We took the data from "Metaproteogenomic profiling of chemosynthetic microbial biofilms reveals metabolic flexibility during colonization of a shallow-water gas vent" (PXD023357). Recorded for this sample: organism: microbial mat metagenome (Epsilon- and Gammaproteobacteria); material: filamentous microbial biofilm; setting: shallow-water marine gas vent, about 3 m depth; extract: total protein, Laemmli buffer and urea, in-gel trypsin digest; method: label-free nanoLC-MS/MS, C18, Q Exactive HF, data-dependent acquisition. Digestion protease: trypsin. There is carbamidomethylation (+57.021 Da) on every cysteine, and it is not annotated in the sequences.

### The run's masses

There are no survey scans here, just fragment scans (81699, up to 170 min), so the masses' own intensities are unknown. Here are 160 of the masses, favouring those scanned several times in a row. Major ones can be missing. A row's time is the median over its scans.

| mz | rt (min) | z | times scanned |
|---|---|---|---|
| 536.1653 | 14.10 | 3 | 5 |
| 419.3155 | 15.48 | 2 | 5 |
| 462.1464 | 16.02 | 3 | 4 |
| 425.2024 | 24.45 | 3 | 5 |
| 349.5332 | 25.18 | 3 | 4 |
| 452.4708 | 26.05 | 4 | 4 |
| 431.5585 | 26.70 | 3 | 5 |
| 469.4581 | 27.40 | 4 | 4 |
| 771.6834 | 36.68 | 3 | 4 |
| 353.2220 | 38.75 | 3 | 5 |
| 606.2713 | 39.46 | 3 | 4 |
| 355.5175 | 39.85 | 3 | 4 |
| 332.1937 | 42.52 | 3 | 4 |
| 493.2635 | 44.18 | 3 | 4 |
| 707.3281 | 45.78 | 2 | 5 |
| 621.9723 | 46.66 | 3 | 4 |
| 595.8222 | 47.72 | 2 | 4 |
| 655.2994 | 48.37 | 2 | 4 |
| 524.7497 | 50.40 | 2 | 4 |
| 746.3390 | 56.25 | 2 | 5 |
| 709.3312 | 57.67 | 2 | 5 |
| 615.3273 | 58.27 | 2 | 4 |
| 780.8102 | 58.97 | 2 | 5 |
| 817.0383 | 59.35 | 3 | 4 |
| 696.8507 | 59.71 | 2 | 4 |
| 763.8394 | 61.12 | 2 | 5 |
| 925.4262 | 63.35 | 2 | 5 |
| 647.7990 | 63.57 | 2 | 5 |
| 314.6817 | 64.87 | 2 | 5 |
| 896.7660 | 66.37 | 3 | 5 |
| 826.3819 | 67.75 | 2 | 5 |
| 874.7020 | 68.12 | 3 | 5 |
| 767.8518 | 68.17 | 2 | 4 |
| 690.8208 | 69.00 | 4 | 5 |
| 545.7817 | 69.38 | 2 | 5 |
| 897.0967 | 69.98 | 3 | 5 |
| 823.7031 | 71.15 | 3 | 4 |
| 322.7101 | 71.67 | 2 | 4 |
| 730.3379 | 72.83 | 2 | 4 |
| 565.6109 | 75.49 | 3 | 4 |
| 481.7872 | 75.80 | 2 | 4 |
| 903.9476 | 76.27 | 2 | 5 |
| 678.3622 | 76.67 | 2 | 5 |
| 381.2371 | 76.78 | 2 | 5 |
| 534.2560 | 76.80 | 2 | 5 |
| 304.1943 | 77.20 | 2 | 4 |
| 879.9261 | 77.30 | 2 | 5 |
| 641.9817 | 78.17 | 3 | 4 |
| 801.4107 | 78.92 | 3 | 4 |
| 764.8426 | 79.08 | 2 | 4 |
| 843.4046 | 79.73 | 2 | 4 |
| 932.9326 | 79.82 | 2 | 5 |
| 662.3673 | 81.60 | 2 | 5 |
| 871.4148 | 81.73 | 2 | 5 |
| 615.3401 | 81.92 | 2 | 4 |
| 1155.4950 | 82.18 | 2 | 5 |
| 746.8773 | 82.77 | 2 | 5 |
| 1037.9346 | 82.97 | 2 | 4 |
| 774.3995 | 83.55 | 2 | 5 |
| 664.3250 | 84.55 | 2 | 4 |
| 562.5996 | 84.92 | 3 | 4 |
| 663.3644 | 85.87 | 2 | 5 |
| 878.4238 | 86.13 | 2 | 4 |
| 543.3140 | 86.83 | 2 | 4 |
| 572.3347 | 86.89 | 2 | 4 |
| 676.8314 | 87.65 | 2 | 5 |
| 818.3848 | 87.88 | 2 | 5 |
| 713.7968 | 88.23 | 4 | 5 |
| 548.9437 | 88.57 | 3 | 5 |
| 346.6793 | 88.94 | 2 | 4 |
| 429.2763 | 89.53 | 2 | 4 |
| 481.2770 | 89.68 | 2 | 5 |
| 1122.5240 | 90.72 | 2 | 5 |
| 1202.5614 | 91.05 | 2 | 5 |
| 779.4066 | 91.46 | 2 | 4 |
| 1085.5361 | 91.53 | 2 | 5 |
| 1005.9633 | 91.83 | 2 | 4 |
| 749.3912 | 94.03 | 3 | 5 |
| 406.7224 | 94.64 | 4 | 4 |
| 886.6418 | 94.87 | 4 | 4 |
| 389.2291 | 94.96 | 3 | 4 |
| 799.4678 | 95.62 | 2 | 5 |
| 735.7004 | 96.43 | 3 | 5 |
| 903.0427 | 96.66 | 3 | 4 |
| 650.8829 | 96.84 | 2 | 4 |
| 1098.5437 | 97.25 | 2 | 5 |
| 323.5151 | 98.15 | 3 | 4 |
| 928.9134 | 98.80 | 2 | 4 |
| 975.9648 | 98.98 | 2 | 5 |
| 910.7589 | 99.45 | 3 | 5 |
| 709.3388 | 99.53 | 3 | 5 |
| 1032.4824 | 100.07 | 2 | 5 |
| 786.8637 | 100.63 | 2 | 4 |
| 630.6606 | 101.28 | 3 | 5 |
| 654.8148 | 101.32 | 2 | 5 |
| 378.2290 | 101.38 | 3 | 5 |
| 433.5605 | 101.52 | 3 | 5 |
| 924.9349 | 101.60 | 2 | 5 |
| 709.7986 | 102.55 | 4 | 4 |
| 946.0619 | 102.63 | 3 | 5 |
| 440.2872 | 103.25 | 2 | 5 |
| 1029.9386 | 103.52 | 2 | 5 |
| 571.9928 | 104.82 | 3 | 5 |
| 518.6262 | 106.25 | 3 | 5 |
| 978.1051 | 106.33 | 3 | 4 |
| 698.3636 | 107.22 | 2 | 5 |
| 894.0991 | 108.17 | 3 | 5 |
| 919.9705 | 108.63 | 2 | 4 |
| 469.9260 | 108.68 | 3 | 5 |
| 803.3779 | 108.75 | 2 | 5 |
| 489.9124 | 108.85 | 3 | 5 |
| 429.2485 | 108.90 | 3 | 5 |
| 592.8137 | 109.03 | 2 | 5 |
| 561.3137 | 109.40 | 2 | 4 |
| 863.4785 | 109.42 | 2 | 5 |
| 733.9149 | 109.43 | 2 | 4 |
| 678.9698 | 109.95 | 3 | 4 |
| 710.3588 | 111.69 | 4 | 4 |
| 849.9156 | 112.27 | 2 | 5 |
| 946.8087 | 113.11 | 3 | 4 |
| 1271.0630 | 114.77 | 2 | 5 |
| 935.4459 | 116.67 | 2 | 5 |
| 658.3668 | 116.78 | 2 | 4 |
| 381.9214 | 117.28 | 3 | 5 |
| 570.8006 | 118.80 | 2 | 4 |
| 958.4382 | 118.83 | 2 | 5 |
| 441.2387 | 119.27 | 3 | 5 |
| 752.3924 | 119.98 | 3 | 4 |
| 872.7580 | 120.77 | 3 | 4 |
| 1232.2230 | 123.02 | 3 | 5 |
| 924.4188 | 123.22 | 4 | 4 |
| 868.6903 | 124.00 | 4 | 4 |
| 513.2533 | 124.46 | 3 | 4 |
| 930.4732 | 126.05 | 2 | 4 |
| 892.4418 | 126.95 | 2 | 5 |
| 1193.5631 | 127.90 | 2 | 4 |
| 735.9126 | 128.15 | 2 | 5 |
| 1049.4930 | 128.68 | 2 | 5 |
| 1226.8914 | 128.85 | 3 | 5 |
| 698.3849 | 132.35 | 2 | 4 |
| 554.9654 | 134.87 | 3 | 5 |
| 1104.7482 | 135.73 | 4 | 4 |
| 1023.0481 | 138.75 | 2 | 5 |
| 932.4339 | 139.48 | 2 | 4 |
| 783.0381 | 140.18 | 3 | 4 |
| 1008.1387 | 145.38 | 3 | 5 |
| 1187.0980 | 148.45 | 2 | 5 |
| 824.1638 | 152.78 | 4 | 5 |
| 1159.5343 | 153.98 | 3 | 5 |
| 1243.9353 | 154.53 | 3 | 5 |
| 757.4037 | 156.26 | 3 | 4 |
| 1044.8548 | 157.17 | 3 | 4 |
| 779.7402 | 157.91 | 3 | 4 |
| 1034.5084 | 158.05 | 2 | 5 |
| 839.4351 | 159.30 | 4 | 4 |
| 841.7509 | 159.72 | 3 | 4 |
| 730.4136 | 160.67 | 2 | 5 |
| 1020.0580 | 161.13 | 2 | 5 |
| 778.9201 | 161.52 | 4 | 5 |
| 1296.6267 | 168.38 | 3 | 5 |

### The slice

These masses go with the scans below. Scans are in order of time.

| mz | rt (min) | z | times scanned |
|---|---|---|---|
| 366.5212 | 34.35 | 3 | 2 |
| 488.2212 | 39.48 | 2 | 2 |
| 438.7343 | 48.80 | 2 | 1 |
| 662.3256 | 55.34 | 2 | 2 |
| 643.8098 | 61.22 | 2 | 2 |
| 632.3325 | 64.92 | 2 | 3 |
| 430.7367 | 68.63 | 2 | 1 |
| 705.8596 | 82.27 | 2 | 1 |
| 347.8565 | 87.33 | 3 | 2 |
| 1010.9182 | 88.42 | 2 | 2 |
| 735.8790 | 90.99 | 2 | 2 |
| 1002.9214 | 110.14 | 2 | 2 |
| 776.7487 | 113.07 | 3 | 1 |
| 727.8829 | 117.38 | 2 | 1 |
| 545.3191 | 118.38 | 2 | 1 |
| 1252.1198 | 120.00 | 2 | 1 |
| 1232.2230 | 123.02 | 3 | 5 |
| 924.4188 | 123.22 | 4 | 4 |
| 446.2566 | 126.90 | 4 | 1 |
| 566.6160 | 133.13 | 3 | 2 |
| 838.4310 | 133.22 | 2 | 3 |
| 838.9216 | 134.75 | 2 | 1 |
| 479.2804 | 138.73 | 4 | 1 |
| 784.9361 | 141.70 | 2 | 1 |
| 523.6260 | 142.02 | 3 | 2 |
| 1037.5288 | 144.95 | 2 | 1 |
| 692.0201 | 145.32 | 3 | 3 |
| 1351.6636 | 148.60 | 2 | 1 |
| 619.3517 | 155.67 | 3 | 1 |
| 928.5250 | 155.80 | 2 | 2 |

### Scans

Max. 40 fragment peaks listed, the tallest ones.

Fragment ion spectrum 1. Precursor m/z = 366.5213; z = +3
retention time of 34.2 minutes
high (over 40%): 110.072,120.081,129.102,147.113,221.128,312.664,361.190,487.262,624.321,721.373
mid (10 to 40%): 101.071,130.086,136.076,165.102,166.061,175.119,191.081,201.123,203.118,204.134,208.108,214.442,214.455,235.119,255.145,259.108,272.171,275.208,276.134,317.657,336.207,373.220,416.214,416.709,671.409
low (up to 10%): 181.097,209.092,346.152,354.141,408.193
Candidate: TFQPHNTPR, 0.99
Fragment matches: {"101.07": "Q immonium", "110.07": "H immonium", "120.08": "F immonium", "175.12": "y1+", "221.13": "a2+", "235.12": "internal PH", "255.15": "y2-NH3+", "272.17": "y2+", "276.13": "internal FQ", "312.66": "y5++", "361.19": "y6++", "373.22": "y3+", "416.21": "y7-H2O++", "416.71": "y7-NH3++", "487.26": "y4+", "624.32": "y5+", "721.37": "y6+"}

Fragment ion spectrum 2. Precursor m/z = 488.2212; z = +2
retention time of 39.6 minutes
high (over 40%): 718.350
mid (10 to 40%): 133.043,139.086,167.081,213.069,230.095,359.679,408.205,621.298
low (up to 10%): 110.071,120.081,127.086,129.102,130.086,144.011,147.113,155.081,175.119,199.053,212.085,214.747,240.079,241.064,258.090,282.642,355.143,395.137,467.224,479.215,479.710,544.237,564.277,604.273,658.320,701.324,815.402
Candidate: CPPGPYER, 0.99
Fragment matches: {"127.09": "internal PG-CO", "133.04": "a1+", "155.08": "internal PG", "175.12": "y1+", "230.10": "a2+", "240.08": "b2-H2O+", "258.09": "b2+", "282.64": "y4++", "355.14": "b3+", "359.68": "y6++", "408.21": "y7++", "467.22": "y3+", "479.22": "precursor-H2O++", "479.71": "precursor-NH3++", "544.24": "internal PGPYE", "564.28": "y4+", "604.27": "y5-NH3+", "621.30": "y5+", "701.32": "y6-NH3+", "718.35": "y6+", "815.40": "y7+"}

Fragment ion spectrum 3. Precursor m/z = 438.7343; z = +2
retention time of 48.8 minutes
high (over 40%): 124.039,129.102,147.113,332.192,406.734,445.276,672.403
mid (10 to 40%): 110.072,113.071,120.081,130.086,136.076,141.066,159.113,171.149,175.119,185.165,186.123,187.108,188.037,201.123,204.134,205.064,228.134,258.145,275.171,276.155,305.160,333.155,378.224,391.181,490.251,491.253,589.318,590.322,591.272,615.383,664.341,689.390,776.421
Candidate: GM(ox)GGILGAGK, 0.99
Fragment matches: {"129.10": "y1-H2O+", "130.09": "y1-NH3+", "141.07": "b2-CH4SO+", "147.11": "y1+", "186.12": "y2-H2O+", "187.11": "y2-NH3+", "204.13": "y2+", "205.06": "b2+", "228.13": "internal GGI", "258.15": "y3-NH3+", "275.17": "y3+", "332.19": "y4+", "406.73": "precursor-CH4SO++", "445.28": "y5+", "615.38": "y7+", "672.40": "y8+"}

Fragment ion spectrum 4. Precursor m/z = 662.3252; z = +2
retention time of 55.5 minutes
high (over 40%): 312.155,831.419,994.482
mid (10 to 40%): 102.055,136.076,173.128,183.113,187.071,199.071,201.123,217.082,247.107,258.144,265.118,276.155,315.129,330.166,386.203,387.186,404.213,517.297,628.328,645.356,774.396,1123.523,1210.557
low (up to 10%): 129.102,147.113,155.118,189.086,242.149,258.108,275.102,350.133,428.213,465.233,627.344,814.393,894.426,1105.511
Candidate: LSEYGEQLQEK, 0.99
Fragment matches: {"102.06": "E immonium", "129.10": "y1-H2O+", "136.08": "Y immonium", "147.11": "y1+", "173.13": "a2+", "183.11": "b2-H2O+", "187.07": "internal GE", "189.09": "internal SE-CO", "199.07": "internal SE-H2O", "201.12": "b2+", "217.08": "internal SE", "242.15": "internal QL", "258.11": "internal EQ", "258.14": "y2-H2O+", "276.16": "y2+", "312.16": "b3-H2O+", "315.13": "internal GEQ", "330.17": "b3+", "350.13": "internal EYG", "386.20": "y3-H2O+", "387.19": "y3-NH3+", "404.21": "y3+", "428.21": "internal GEQL", "517.30": "y4+", "627.34": "y5-H2O+", "628.33": "y5-NH3+", "645.36": "y5+", "774.40": "y6+", "814.39": "y7-NH3+", "831.42": "y7+", "994.48": "y8+", "1105.51": "y9-H2O+", "1123.52": "y9+", "1210.56": "y10+"}

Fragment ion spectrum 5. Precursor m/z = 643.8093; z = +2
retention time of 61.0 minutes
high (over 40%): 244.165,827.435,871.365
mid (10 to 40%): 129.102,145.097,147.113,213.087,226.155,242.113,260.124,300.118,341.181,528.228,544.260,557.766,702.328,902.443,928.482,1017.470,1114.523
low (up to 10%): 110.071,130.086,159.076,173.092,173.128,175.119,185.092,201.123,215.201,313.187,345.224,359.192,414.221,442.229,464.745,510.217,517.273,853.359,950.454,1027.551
Candidate: TAPDSLDEVDPK, 0.99
Fragment matches: {"129.10": "y1-H2O+", "130.09": "y1-NH3+", "145.10": "a2+", "147.11": "y1+", "173.09": "b2+", "226.16": "y2-H2O+", "244.17": "y2+", "300.12": "internal PDS", "341.18": "y3-H2O+", "359.19": "y3+", "528.23": "internal PDSLD", "557.77": "y10++", "702.33": "y6+", "902.44": "y8+", "1017.47": "y9+", "1114.52": "y10+"}

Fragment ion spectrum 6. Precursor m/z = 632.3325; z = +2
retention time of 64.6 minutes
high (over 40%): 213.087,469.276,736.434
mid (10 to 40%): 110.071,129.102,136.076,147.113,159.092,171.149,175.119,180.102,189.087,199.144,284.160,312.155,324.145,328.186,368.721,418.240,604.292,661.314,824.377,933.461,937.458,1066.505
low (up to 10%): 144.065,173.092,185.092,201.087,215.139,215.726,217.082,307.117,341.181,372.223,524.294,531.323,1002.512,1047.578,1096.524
Candidate: no peptide assigned
A peptide near this m/z would explain some peaks: VVEIYGPESSGK [z=2] - y1+ 147.11, b2+ 199.14, b3+ 328.19, y6+ 604.29, y7+ 661.31, y8+ 824.38, y9+ 937.46, y10+ 1066.51

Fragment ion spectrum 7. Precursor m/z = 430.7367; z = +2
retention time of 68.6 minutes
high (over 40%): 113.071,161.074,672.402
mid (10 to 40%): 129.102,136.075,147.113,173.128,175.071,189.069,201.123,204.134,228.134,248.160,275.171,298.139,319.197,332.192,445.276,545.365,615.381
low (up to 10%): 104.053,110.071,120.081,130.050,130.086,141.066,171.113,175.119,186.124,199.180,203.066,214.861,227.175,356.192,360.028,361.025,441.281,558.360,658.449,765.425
Relative to scan 3, this peptide measures about 16.00 Da lighter. Recurring here: that scan's y1+, y2+, y3+, y4+, y5+, y7+ and y8+. Shifted by that mass: that scan's b2+ to 189.07.
Candidate: GMGGILGAGK, 0.99
Fragment matches: {"104.05": "M immonium", "129.10": "y1-H2O+", "130.09": "y1-NH3+", "147.11": "y1+", "161.07": "a2+", "171.11": "internal GI", "186.12": "y2-H2O+", "189.07": "b2+", "199.18": "internal IL-CO", "204.13": "y2+", "227.18": "internal IL", "228.13": "internal GGI", "275.17": "y3+", "332.19": "y4+", "445.28": "y5+", "558.36": "y6+", "615.38": "y7+", "672.40": "y8+"}

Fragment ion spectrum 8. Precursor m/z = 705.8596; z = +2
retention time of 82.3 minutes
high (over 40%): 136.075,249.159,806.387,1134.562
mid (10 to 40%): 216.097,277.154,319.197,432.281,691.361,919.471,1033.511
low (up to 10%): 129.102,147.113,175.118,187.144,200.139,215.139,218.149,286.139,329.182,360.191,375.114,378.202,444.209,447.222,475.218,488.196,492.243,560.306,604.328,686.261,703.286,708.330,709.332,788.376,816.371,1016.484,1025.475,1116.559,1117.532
Candidate: YITNLDSGDITAK, 0.99
Fragment matches: {"129.10": "y1-H2O+", "136.08": "Y immonium", "147.11": "y1+", "187.14": "internal IT-CO", "200.14": "y2-H2O+", "215.14": "internal IT", "216.10": "internal TN", "218.15": "y2+", "249.16": "a2+", "277.15": "b2+", "286.14": "internal GDI", "319.20": "y3+", "329.18": "internal ITN", "360.19": "b3-H2O+", "375.11": "internal DSGD", "378.20": "b3+", "432.28": "y4+", "444.21": "internal TNLD", "475.22": "b4-NH3+", "492.24": "b4+", "604.33": "y6+", "691.36": "y7+", "788.38": "y8-H2O+", "806.39": "y8+", "919.47": "y9+", "1016.48": "y10-NH3+", "1033.51": "y10+", "1116.56": "y11-H2O+", "1117.53": "y11-NH3+", "1134.56": "y11+"}

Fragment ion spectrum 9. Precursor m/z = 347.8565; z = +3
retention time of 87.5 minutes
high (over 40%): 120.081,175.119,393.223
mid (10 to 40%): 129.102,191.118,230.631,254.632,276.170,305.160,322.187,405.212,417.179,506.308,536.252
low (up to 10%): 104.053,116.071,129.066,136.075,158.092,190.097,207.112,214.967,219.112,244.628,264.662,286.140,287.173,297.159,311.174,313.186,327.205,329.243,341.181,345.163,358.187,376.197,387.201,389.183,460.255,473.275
Candidate: FKEMIAFR, 0.99
Fragment matches: {"104.05": "M immonium", "120.08": "F immonium", "158.09": "y1-NH3+", "175.12": "y1+", "191.12": "internal AF-CO", "219.11": "internal AF", "276.17": "b2+", "305.16": "y2-NH3+", "322.19": "y2+", "376.20": "y3-NH3+", "387.20": "b3-H2O+", "389.18": "internal KEM", "393.22": "y3+", "405.21": "b3+", "506.31": "y4+", "536.25": "b4+"}

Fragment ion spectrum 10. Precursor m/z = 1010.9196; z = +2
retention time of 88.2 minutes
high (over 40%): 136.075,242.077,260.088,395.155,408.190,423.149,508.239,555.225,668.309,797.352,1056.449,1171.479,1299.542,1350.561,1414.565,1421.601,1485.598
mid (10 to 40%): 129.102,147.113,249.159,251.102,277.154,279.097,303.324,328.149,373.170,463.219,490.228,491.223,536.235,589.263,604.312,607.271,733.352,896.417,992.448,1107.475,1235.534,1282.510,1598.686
Candidate: GSDYLADQDCVELM(ox)CTK, 0.99
Fragment matches: {"129.10": "y1-H2O+", "136.08": "Y immonium", "147.11": "y1+", "242.08": "b3-H2O+", "249.16": "internal YL-CO", "251.10": "internal DY-CO", "260.09": "b3+", "277.15": "internal YL", "279.10": "internal DY", "395.16": "a4+", "408.19": "y3+", "423.15": "b4+", "463.22": "internal DYLA", "508.24": "a5+", "536.24": "b5+", "555.23": "y4+", "589.26": "b6-H2O+", "604.31": "y5-CH4SO+", "607.27": "b6+", "668.31": "y5+", "733.35": "y6-CH4SO+", "797.35": "y6+", "896.42": "y7+", "992.45": "y8-CH4SO+", "1056.45": "y8+", "1107.48": "y9-CH4SO+", "1171.48": "y9+", "1235.53": "y10-CH4SO+", "1282.51": "y10-NH3+", "1299.54": "y10+", "1350.56": "y11-CH4SO+", "1414.57": "y11+", "1421.60": "y12-CH4SO+", "1485.60": "y12+", "1598.69": "y13+"}

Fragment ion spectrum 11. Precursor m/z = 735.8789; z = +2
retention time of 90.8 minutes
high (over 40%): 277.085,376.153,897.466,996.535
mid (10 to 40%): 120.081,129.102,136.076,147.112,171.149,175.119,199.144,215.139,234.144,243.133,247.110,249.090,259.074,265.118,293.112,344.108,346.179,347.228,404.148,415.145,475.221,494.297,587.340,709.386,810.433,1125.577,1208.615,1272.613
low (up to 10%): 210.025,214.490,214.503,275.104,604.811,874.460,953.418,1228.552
Candidate: VVM(ox)EVSTSQFLSK, 0.99
Fragment matches: {"120.08": "F immonium", "129.10": "y1-H2O+", "147.11": "y1+", "171.15": "a2+", "199.14": "b2+", "234.14": "y2+", "247.11": "internal VM(ox)", "249.09": "internal M(ox)E-CO", "259.07": "internal M(ox)E-H2O", "277.09": "internal M(ox)E", "346.18": "b3+", "347.23": "y3+", "376.15": "internal VM(ox)E", "475.22": "b4+", "494.30": "y4+", "709.39": "y6+", "810.43": "y7+", "897.47": "y8+", "996.54": "y9+", "1125.58": "y10+", "1208.62": "y11-CH4SO+", "1272.61": "y11+"}

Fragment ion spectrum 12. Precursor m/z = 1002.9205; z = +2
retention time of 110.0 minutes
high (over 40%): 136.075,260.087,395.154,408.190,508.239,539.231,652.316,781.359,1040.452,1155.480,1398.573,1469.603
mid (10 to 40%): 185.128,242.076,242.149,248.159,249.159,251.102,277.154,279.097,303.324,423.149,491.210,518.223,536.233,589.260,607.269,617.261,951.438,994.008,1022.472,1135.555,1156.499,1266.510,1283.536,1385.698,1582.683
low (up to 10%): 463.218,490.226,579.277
Against scan 10, the neutral mass is about 16.00 Da lighter. Recurring here: scan 10's b3+, b4+, b5+, b6+ and y3+. Moved by the same mass: that scan's y4+ to 539.23, y5+ to 652.32, y6+ to 781.36, y8+ to 1040.45, y9+ to 1155.48.
Candidate: GSDYLADQDCVELMCTK, 0.99
Fragment matches: {"136.08": "Y immonium", "185.13": "internal LA", "242.08": "b3-H2O+", "248.16": "y2+", "249.16": "internal YL-CO", "251.10": "internal DY-CO", "260.09": "b3+", "277.15": "internal YL", "279.10": "internal DY", "395.15": "a4+", "408.19": "y3+", "423.15": "b4+", "463.22": "internal DYLA", "508.24": "a5+", "518.22": "b5-H2O+", "536.23": "b5+", "539.23": "y4+", "579.28": "a6+", "589.26": "b6-H2O+", "607.27": "b6+", "652.32": "y5+", "781.36": "y6+", "1040.45": "y8+", "1155.48": "y9+", "1266.51": "y10-NH3+", "1283.54": "y10+", "1398.57": "y11+", "1469.60": "y12+", "1582.68": "y13+"}

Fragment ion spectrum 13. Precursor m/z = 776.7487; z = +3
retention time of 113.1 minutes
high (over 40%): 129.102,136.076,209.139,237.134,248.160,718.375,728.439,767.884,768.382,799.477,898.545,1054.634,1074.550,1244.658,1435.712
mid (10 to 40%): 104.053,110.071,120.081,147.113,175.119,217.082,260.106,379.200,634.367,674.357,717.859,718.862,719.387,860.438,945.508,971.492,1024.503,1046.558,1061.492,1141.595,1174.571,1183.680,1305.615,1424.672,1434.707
Candidate: HVIGLNYSSIGIENIGGK(me)SNNK, 0.35
Fragment matches: {"110.07": "H immonium", "129.10": "y1-H2O+", "136.08": "Y immonium", "147.11": "y1+", "209.14": "a2+", "237.13": "b2+", "634.37": "b6+", "718.38": "y7+", "945.51": "y9+", "971.49": "b9+", "1046.56": "y20++", "1074.55": "y10+", "1141.60": "b11+", "1244.66": "y12+"}

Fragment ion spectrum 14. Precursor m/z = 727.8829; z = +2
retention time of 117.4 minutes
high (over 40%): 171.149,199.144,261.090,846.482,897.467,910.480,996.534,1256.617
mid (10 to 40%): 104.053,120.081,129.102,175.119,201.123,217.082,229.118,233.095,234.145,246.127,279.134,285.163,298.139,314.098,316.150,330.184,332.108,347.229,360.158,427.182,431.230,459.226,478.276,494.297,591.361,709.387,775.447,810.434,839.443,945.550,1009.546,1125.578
Against scan 11, the neutral mass is about 15.99 Da lighter. Shared peaks include scan 11's y2+, y3+, y4+, y6+, y7+, y8+, y9+ and y10+. Moved by the same mass: scan 11's b3+ to 330.18, b4+ to 459.23, y11+ to 1256.62.
Candidate: VVMEVSTSQFLSK, 0.99
Fragment matches: {"104.05": "M immonium", "120.08": "F immonium", "129.10": "y1-H2O+", "171.15": "a2+", "199.14": "b2+", "201.12": "internal LS", "229.12": "internal EV", "233.10": "internal ME-CO", "234.15": "y2+", "261.09": "internal ME", "298.14": "internal EVS-H2O", "316.15": "internal EVS", "330.18": "b3+", "347.23": "y3+", "360.16": "internal VME", "431.23": "a4+", "459.23": "b4+", "494.30": "y4+", "709.39": "y6+", "810.43": "y7+", "897.47": "y8+", "996.53": "y9+", "1125.58": "y10+", "1256.62": "y11+"}

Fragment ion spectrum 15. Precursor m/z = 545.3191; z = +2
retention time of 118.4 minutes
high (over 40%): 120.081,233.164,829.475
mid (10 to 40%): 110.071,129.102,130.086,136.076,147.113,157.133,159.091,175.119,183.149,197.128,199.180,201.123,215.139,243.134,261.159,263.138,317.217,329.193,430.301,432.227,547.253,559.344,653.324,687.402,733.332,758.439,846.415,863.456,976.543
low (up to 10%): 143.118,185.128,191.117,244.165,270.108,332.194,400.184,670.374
Candidate: LFAAQELGLK, 0.99
Fragment matches: {"120.08": "F immonium", "129.10": "y1-H2O+", "130.09": "y1-NH3+", "147.11": "y1+", "215.14": "internal EL-CO", "233.16": "a2+", "243.13": "internal EL", "261.16": "b2+", "317.22": "y3+", "332.19": "b3+", "400.18": "internal AAQE", "430.30": "y4+", "559.34": "y5+", "670.37": "y6-NH3+", "687.40": "y6+", "758.44": "y7+", "829.48": "y8+", "976.54": "y9+"}

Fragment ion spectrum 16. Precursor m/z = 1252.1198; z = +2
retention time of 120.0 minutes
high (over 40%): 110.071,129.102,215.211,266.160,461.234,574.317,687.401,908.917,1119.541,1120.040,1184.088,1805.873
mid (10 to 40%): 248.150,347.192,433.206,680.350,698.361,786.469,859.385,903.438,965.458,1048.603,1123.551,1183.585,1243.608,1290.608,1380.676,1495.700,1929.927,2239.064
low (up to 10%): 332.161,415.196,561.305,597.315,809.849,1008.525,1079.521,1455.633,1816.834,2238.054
Candidate: HKPSFTPNVDCGDYVVIINAEK, 0.99
Fragment matches: {"110.07": "H immonium", "129.10": "y1-H2O+", "248.15": "b2-H2O+", "266.16": "b2+", "332.16": "internal PSF", "347.19": "y3+", "433.21": "internal PSFT", "461.23": "y4+", "574.32": "y5+", "597.32": "b5+", "680.35": "b6-H2O+", "687.40": "y6+", "698.36": "b6+", "786.47": "y7+", "809.85": "b14++", "859.39": "b15++", "903.44": "y16++", "908.92": "b16++", "965.46": "b17++", "1008.53": "b9+", "1048.60": "y9+", "1119.54": "y20++", "1120.04": "y20++ iso1", "1123.55": "b10+", "1183.59": "y21++", "1184.09": "y21++ iso1", "1243.61": "precursor-NH3++", "1380.68": "y12+", "1455.63": "b13+", "1495.70": "y13+", "1805.87": "y16+", "1816.83": "b16+", "1929.93": "b17+", "2238.05": "y20+", "2239.06": "y20+ iso1"}

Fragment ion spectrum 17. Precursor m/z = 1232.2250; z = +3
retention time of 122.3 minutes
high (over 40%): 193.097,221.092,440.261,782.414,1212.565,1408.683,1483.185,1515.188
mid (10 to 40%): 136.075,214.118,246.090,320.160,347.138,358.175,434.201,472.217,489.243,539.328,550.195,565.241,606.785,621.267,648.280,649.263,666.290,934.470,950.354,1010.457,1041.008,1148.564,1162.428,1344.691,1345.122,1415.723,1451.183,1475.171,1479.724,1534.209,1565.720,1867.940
Candidate: none found

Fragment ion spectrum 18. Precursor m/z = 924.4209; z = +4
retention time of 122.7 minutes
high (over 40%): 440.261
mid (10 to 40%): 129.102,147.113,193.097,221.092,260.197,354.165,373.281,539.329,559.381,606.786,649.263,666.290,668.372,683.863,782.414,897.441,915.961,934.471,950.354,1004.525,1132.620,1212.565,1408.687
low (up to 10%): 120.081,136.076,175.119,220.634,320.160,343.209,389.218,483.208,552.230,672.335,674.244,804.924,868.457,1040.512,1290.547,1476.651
Candidate: GYVE(me)MTPED(me)MAFSEPDPYKAPVPAM(ox)DNEVPPAR, 0.10 or GYVEMTPE(me)D(me)MAFSEPDPYKAPVPAM(ox)DNEVPPAR, 0.10 or GYVEMTPED(me)MAFSE(me)PDPYKAPVPAM(ox)DNEVPPAR, 0.10
Too few site-determining ions to place the modification firmly.
Fragment matches, taking the likeliest candidate: {"120.08": "F immonium", "136.08": "Y immonium", "175.12": "y1+", "193.10": "a2+", "220.63": "y4++", "221.09": "b2+", "320.16": "b3+", "343.21": "y3+", "389.22": "internal PYK", "440.26": "y4+", "539.33": "y5+", "606.79": "y11++", "668.37": "y6+", "672.34": "internal PDPYKA", "674.24": "internal PAM(ox)DNE", "782.41": "y7+", "897.44": "y8+", "934.47": "y17++", "1040.51": "y19++", "1212.57": "y11+", "1408.69": "y13+"}

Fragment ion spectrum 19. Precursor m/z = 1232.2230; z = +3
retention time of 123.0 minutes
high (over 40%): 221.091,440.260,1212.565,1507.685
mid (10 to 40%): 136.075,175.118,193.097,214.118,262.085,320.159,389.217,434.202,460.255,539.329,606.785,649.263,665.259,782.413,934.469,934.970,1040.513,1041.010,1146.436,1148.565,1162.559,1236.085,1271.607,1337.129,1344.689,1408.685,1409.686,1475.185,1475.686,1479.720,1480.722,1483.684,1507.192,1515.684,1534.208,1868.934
Candidate: GYVEMTPEDMAFS(fo)EPDPYKAPVPAM(ox)DNEVPPAR, 0.85
Fragment matches: {"136.08": "Y immonium", "175.12": "y1+", "193.10": "a2+", "221.09": "b2+", "320.16": "b3+", "389.22": "internal PYK", "440.26": "y4+", "460.26": "internal PYKA", "539.33": "y5+", "606.79": "y11++", "782.41": "y7+", "934.47": "y17++", "934.97": "y17++ iso1", "1040.51": "y19++", "1041.01": "y19++ iso1", "1148.57": "y11-CH4SO+", "1212.57": "y11+", "1236.09": "y22++", "1271.61": "y23++", "1344.69": "y13-CH4SO+", "1408.69": "y13+", "1409.69": "y13+ iso1", "1475.69": "y27-CH4SO++", "1479.72": "y14+", "1480.72": "y14+ iso1", "1507.69": "y27++"}

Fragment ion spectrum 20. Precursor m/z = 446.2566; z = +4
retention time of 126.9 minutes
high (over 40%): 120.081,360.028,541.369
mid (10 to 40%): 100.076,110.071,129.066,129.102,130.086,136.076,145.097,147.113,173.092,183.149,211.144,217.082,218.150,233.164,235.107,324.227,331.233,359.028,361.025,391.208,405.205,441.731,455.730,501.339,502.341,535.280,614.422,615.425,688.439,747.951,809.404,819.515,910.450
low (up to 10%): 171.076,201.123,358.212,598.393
Candidate: ATDFVRPGHIFPLIAK, 0.90
Fragment matches: {"110.07": "H immonium", "120.08": "F immonium", "129.10": "y1-H2O+", "130.09": "y1-NH3+", "145.10": "a2+", "147.11": "y1+", "173.09": "b2+", "183.15": "internal PL-CO", "201.12": "y2-NH3+", "211.14": "internal PL", "217.08": "internal TD", "218.15": "y2+", "324.23": "internal PLI", "331.23": "y3+", "358.21": "internal IFP", "541.37": "y5+", "688.44": "y6+", "747.95": "y13++"}

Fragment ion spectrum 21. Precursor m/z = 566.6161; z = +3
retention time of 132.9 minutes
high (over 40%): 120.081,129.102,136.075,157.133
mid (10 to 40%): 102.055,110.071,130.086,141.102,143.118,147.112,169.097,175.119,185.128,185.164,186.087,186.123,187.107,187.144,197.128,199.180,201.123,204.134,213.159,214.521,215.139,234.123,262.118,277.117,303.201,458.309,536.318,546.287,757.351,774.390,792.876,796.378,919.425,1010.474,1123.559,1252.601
Candidate: IANFEIDVDINEVGK plus a sodium ion in place of a proton (+21.982 Da), site not determined, 0.90
Fragment matches: {"102.06": "E immonium", "120.08": "F immonium", "129.10": "y1-H2O+", "130.09": "y1-NH3+", "147.11": "y1+", "157.13": "a2+", "185.13": "b2+", "186.09": "internal AN", "186.12": "y2-H2O+", "187.11": "y2-NH3+", "204.13": "y2+", "234.12": "internal NF-CO", "262.12": "internal NF", "277.12": "internal FE", "303.20": "y3+", "546.29": "y5+", "792.88": "y14++", "796.38": "y7+", "1010.47": "y9+", "1123.56": "y10+", "1252.60": "y11+"}

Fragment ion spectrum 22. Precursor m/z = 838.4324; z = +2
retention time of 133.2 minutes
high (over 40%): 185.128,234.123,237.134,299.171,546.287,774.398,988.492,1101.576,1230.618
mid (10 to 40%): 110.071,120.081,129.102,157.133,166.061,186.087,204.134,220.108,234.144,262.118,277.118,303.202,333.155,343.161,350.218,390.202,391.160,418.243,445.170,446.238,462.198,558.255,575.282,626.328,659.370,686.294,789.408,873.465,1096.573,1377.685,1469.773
Against scan 21, this peptide measures about 21.98 Da lighter. Recurring here: that scan's b2+, y2+, y3+ and y5+. Moved by the same mass: scan 21's y7+ to 774.40, y9+ to 988.49, y10+ to 1101.58, y11+ to 1230.62.
Candidate: IANFEIDVDINEVGK, 0.99
Fragment matches: {"120.08": "F immonium", "129.10": "y1-H2O+", "157.13": "a2+", "185.13": "b2+", "186.09": "internal AN", "204.13": "y2+", "234.12": "internal NF-CO", "262.12": "internal NF", "277.12": "internal FE", "299.17": "b3+", "303.20": "y3+", "333.16": "internal ANF", "343.16": "internal DIN", "390.20": "internal FEI", "391.16": "internal NFE", "418.24": "a4+", "446.24": "b4+", "462.20": "internal ANFE", "546.29": "y5+", "558.26": "b5-NH3+", "575.28": "b5+", "659.37": "y6+", "774.40": "y7+", "873.47": "y8+", "988.49": "y9+", "1101.58": "y10+", "1230.62": "y11+", "1377.69": "y12+"}

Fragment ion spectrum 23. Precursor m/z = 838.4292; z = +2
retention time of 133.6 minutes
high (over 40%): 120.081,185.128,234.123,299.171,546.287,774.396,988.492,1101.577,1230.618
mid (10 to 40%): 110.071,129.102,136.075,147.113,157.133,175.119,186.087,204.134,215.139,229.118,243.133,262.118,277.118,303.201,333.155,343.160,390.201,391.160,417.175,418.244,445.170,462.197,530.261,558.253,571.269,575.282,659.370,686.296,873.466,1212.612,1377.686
The same precursor as scan 22 and at about the same time. The peaks in common include that scan's y5+, y6+, y7+, y8+, y9+, y10+, y11+ and y12+.
Candidate: IANFEIDVDINEVGK, 0.99
Fragment matches: {"120.08": "F immonium", "129.10": "y1-H2O+", "147.11": "y1+", "157.13": "a2+", "185.13": "b2+", "186.09": "internal AN", "204.13": "y2+", "215.14": "internal EI-CO", "229.12": "internal ID", "234.12": "internal NF-CO", "243.13": "internal EI", "262.12": "internal NF", "277.12": "internal FE", "299.17": "b3+", "303.20": "y3+", "333.16": "internal ANF", "343.16": "internal DIN", "390.20": "internal FEI", "391.16": "internal NFE", "462.20": "internal ANFE", "546.29": "y5+", "558.25": "b5-NH3+", "575.28": "b5+", "659.37": "y6+", "774.40": "y7+", "873.47": "y8+", "988.49": "y9+", "1101.58": "y10+", "1212.61": "y11-H2O+", "1230.62": "y11+", "1377.69": "y12+"}

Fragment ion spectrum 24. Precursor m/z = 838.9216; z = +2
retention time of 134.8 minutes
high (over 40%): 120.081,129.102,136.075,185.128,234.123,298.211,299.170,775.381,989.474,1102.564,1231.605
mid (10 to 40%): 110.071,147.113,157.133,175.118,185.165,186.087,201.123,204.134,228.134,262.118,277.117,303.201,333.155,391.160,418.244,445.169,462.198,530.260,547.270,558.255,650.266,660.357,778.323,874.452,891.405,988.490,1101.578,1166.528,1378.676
Compared with scan 22, this peptide measures about 0.98 Da heavier. The peaks in common include that scan's b2+, b3+, y2+ and y3+. Shifted by that mass: that scan's y5+ to 547.27, y6+ to 660.36, y7+ to 775.38, y8+ to 874.45, y9+ to 989.47.
Candidate: IANFEIDVDIN(deam)EVGK, 0.95
Fragment matches: {"120.08": "F immonium", "129.10": "y1-H2O+", "147.11": "y1+", "157.13": "a2+", "185.13": "b2+", "186.09": "internal AN", "204.13": "y2+", "234.12": "internal NF-CO", "262.12": "internal NF", "277.12": "internal FE", "299.17": "b3+", "303.20": "y3+", "333.16": "internal ANF", "391.16": "internal NFE", "462.20": "internal ANFE", "547.27": "y5+", "558.26": "b5-NH3+", "660.36": "y6+", "775.38": "y7+", "874.45": "y8+", "989.47": "y9+", "1102.56": "y10+", "1231.61": "y11+", "1378.68": "y12+"}

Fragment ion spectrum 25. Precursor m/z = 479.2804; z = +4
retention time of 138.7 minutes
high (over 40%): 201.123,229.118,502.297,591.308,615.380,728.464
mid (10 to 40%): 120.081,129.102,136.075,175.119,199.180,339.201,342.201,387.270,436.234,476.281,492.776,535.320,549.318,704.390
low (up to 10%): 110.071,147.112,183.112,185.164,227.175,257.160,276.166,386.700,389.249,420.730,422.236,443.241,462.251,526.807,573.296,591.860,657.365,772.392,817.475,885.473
Candidate: RVESGKDVIILLDSITR, 0.99
Fragment matches: {"120.08": "b2-NH3++", "175.12": "y1+", "276.17": "y2+", "342.20": "internal LLD", "386.70": "b7++", "389.25": "y3+", "436.23": "b8++", "476.28": "y4+", "492.78": "b9++", "549.32": "b10++", "573.30": "y5-H2O+", "591.31": "y5+", "657.37": "b6+", "704.39": "y6+", "772.39": "b7+", "817.48": "y7+"}

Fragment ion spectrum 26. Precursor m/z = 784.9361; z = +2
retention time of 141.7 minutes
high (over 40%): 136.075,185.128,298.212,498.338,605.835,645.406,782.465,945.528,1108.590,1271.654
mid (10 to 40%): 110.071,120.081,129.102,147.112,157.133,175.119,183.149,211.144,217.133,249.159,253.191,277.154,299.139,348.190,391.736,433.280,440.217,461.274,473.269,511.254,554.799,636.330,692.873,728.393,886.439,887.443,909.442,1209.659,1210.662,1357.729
Candidate: LALYYYHFPLLR, 0.99
Fragment matches: {"110.07": "H immonium", "120.08": "F immonium", "136.08": "Y immonium", "157.13": "a2+", "175.12": "y1+", "183.15": "internal PL-CO", "185.13": "b2+", "211.14": "internal PL", "249.16": "internal LY-CO", "277.15": "internal LY", "298.21": "b3+", "348.19": "internal ALY", "391.74": "y6++", "433.28": "a4+", "440.22": "internal LYY", "461.27": "b4+", "473.27": "y7++", "498.34": "y4+", "511.25": "internal ALYY", "554.80": "y8++", "636.33": "y9++", "645.41": "y5+", "692.87": "y10++", "728.39": "y11++", "782.47": "y6+", "945.53": "y7+", "1108.59": "y8+", "1271.65": "y9+"}

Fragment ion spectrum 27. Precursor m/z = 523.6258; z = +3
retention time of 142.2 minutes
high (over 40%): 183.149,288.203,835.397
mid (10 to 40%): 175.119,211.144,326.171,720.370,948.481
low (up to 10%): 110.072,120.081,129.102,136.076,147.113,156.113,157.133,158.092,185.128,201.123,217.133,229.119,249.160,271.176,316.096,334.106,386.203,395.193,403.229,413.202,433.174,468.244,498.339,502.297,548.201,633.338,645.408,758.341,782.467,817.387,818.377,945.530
The same neutral mass as scan 26, in a different charge state. Shared peaks include that scan's b2+, y1+, y4+, y5+, y6+ and y7+.
Candidate: LALYYYHFPLLR, 0.99
Fragment matches: {"110.07": "H immonium", "120.08": "F immonium", "136.08": "Y immonium", "157.13": "a2+", "158.09": "y1-NH3+", "175.12": "y1+", "185.13": "b2+", "271.18": "y2-NH3+", "288.20": "y2+", "498.34": "y4+", "645.41": "y5+", "782.47": "y6+", "945.53": "y7+"}

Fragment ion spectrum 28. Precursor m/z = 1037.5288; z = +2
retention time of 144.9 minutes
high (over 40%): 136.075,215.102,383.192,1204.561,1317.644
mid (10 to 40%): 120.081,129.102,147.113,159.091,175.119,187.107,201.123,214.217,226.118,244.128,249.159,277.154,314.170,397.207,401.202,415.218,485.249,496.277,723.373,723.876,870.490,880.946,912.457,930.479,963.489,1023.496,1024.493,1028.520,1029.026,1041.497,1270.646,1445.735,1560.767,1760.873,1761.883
Candidate: DVVSLDKLYEANLEYFR, 0.99
Fragment matches: {"120.08": "F immonium", "136.08": "Y immonium", "175.12": "y1+", "187.11": "a2+", "201.12": "internal SL", "215.10": "b2+", "244.13": "internal DK", "249.16": "internal LY-CO", "277.15": "internal LY", "314.17": "b3+", "383.19": "b4-H2O+", "401.20": "b4+", "415.22": "internal VSLD", "485.25": "y3+", "496.28": "b5-H2O+", "723.37": "y11++", "723.88": "y11++ iso1", "870.49": "b8+", "880.95": "y14++", "912.46": "y7+", "930.48": "y15++", "1023.50": "y8-H2O+", "1024.49": "y8-H2O+ iso1", "1028.52": "precursor-H2O++", "1029.03": "precursor-H2O++ iso1", "1041.50": "y8+", "1204.56": "y9+", "1317.64": "y10+", "1445.74": "y11+", "1560.77": "y12+", "1760.87": "y14+", "1761.88": "y14+ iso1"}

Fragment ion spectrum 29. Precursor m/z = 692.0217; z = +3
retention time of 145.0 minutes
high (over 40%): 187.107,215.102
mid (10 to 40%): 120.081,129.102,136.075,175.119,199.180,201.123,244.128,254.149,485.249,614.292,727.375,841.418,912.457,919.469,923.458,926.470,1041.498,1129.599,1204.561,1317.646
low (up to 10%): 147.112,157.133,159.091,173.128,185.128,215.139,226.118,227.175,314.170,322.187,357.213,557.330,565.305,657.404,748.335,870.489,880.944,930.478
The same neutral mass as scan 28, at another charge and at about the same time. Shared peaks include that scan's y1+, y3+, y7+, y8+, y9+, y10+, y14++ and y15++.
Candidate: DVVSLDKLYEANLEYFR, 0.99
Fragment matches: {"120.08": "F immonium", "136.08": "Y immonium", "173.13": "internal SL-CO", "175.12": "y1+", "187.11": "a2+", "201.12": "internal SL", "215.10": "b2+", "244.13": "internal DK", "314.17": "b3+", "322.19": "y2+", "357.21": "internal LDK", "485.25": "y3+", "614.29": "y4+", "727.38": "y5+", "841.42": "y6+", "870.49": "b8+", "880.94": "y14++", "912.46": "y7+", "930.48": "y15++", "1041.50": "y8+", "1204.56": "y9+", "1317.65": "y10+"}

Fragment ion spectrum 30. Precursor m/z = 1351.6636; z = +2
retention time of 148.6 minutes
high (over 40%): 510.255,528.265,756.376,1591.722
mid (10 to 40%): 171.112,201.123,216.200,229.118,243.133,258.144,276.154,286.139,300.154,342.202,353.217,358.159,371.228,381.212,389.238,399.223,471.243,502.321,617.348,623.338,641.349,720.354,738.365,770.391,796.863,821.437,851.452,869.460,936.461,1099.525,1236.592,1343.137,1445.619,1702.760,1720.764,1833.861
Candidate: no peptide assigned

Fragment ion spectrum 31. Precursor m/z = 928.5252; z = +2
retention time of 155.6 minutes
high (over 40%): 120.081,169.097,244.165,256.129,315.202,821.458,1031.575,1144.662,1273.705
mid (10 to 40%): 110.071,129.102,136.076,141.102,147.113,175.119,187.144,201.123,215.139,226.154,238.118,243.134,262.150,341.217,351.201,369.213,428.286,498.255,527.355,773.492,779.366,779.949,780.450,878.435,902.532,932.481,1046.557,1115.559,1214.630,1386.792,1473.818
Candidate: LTPASLELEEFVVLAPK, 0.99
Fragment matches: {"120.08": "F immonium", "129.10": "y1-H2O+", "141.10": "internal PA-CO", "147.11": "y1+", "169.10": "internal PA", "187.14": "a2+", "201.12": "internal SL", "215.14": "b2+", "226.15": "y2-H2O+", "238.12": "internal PAS-H2O", "243.13": "internal LE", "244.17": "y2+", "256.13": "internal PAS", "315.20": "y3+", "369.21": "internal PASL", "428.29": "y4+", "498.26": "internal PASLE", "527.36": "y5+", "773.49": "y7+", "821.46": "y15++", "902.53": "y8+", "1031.58": "y9+", "1144.66": "y10+", "1273.71": "y11+", "1386.79": "y12+", "1473.82": "y13+"}

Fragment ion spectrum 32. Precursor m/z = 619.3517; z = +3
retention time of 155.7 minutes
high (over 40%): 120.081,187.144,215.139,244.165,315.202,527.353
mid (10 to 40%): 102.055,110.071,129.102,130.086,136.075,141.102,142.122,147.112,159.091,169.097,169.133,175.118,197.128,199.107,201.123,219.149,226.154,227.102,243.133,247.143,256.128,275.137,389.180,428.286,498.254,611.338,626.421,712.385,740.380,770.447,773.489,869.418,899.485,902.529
Same neutral mass as scan 31, at another charge and at about the same time. The peaks in common include scan 31's b2+, y1+, y2+, y3+, y4+, y5+, y7+ and y8+.
Candidate: LTPASLELEEFVVLAPK, 0.99
Fragment matches: {"102.06": "E immonium", "120.08": "F immonium", "129.10": "y1-H2O+", "130.09": "y1-NH3+", "141.10": "internal PA-CO", "147.11": "y1+", "169.10": "internal PA", "187.14": "a2+", "197.13": "b2-H2O+", "199.11": "internal TP", "201.12": "internal SL", "215.14": "b2+", "219.15": "internal FV-CO", "226.15": "y2-H2O+", "243.13": "internal LE", "244.17": "y2+", "247.14": "internal FV", "256.13": "internal PAS", "315.20": "y3+", "428.29": "y4+", "498.25": "internal PASLE", "527.35": "y5+", "611.34": "internal PASLEL", "626.42": "y6+", "712.39": "b7+", "773.49": "y7+", "902.53": "y8+"}

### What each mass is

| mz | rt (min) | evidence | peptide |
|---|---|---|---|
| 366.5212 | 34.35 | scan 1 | TFQPHNTPR |
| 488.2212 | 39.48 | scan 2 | CPPGPYER |
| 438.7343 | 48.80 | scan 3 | GM(ox)GGILGAGK |
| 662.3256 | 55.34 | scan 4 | LSEYGEQLQEK |
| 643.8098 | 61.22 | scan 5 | TAPDSLDEVDPK |
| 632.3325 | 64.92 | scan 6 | not assigned |
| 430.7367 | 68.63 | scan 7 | GMGGILGAGK |
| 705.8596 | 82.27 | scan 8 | YITNLDSGDITAK |
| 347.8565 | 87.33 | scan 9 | FKEMIAFR |
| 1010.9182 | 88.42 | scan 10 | GSDYLADQDCVELM(ox)CTK |
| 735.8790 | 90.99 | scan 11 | VVM(ox)EVSTSQFLSK |
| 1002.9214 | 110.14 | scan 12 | GSDYLADQDCVELMCTK |
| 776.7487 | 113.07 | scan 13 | HVIGLNYSSIGIENIGGK(me)SNNK (only a guess) |
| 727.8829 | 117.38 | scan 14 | VVMEVSTSQFLSK |
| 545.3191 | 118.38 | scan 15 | LFAAQELGLK |
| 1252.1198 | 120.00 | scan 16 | HKPSFTPNVDCGDYVVIINAEK |
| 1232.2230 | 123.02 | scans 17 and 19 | GYVEMTPEDMAFS(fo)EPDPYKAPVPAM(ox)DNEVPPAR |
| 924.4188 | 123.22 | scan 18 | GYVE(me)MTPED(me)MAFSEPDPYKAPVPAM(ox)DNEVPPAR (only a guess) |
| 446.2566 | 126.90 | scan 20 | ATDFVRPGHIFPLIAK |
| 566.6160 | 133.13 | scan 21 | IANFEIDVDINEVGK, carrying a sodium ion in place of a proton (+21.982 Da) at an undetermined site |
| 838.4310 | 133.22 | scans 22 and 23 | IANFEIDVDINEVGK |
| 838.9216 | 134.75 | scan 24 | IANFEIDVDIN(deam)EVGK |
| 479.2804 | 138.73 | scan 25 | RVESGKDVIILLDSITR |
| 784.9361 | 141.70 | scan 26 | LALYYYHFPLLR |
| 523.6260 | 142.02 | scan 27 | LALYYYHFPLLR |
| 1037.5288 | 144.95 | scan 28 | DVVSLDKLYEANLEYFR |
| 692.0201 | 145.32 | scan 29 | DVVSLDKLYEANLEYFR |
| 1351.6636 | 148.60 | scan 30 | not assigned |
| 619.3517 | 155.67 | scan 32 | LTPASLELEEFVVLAPK |
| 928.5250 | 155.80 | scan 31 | LTPASLELEEFVVLAPK |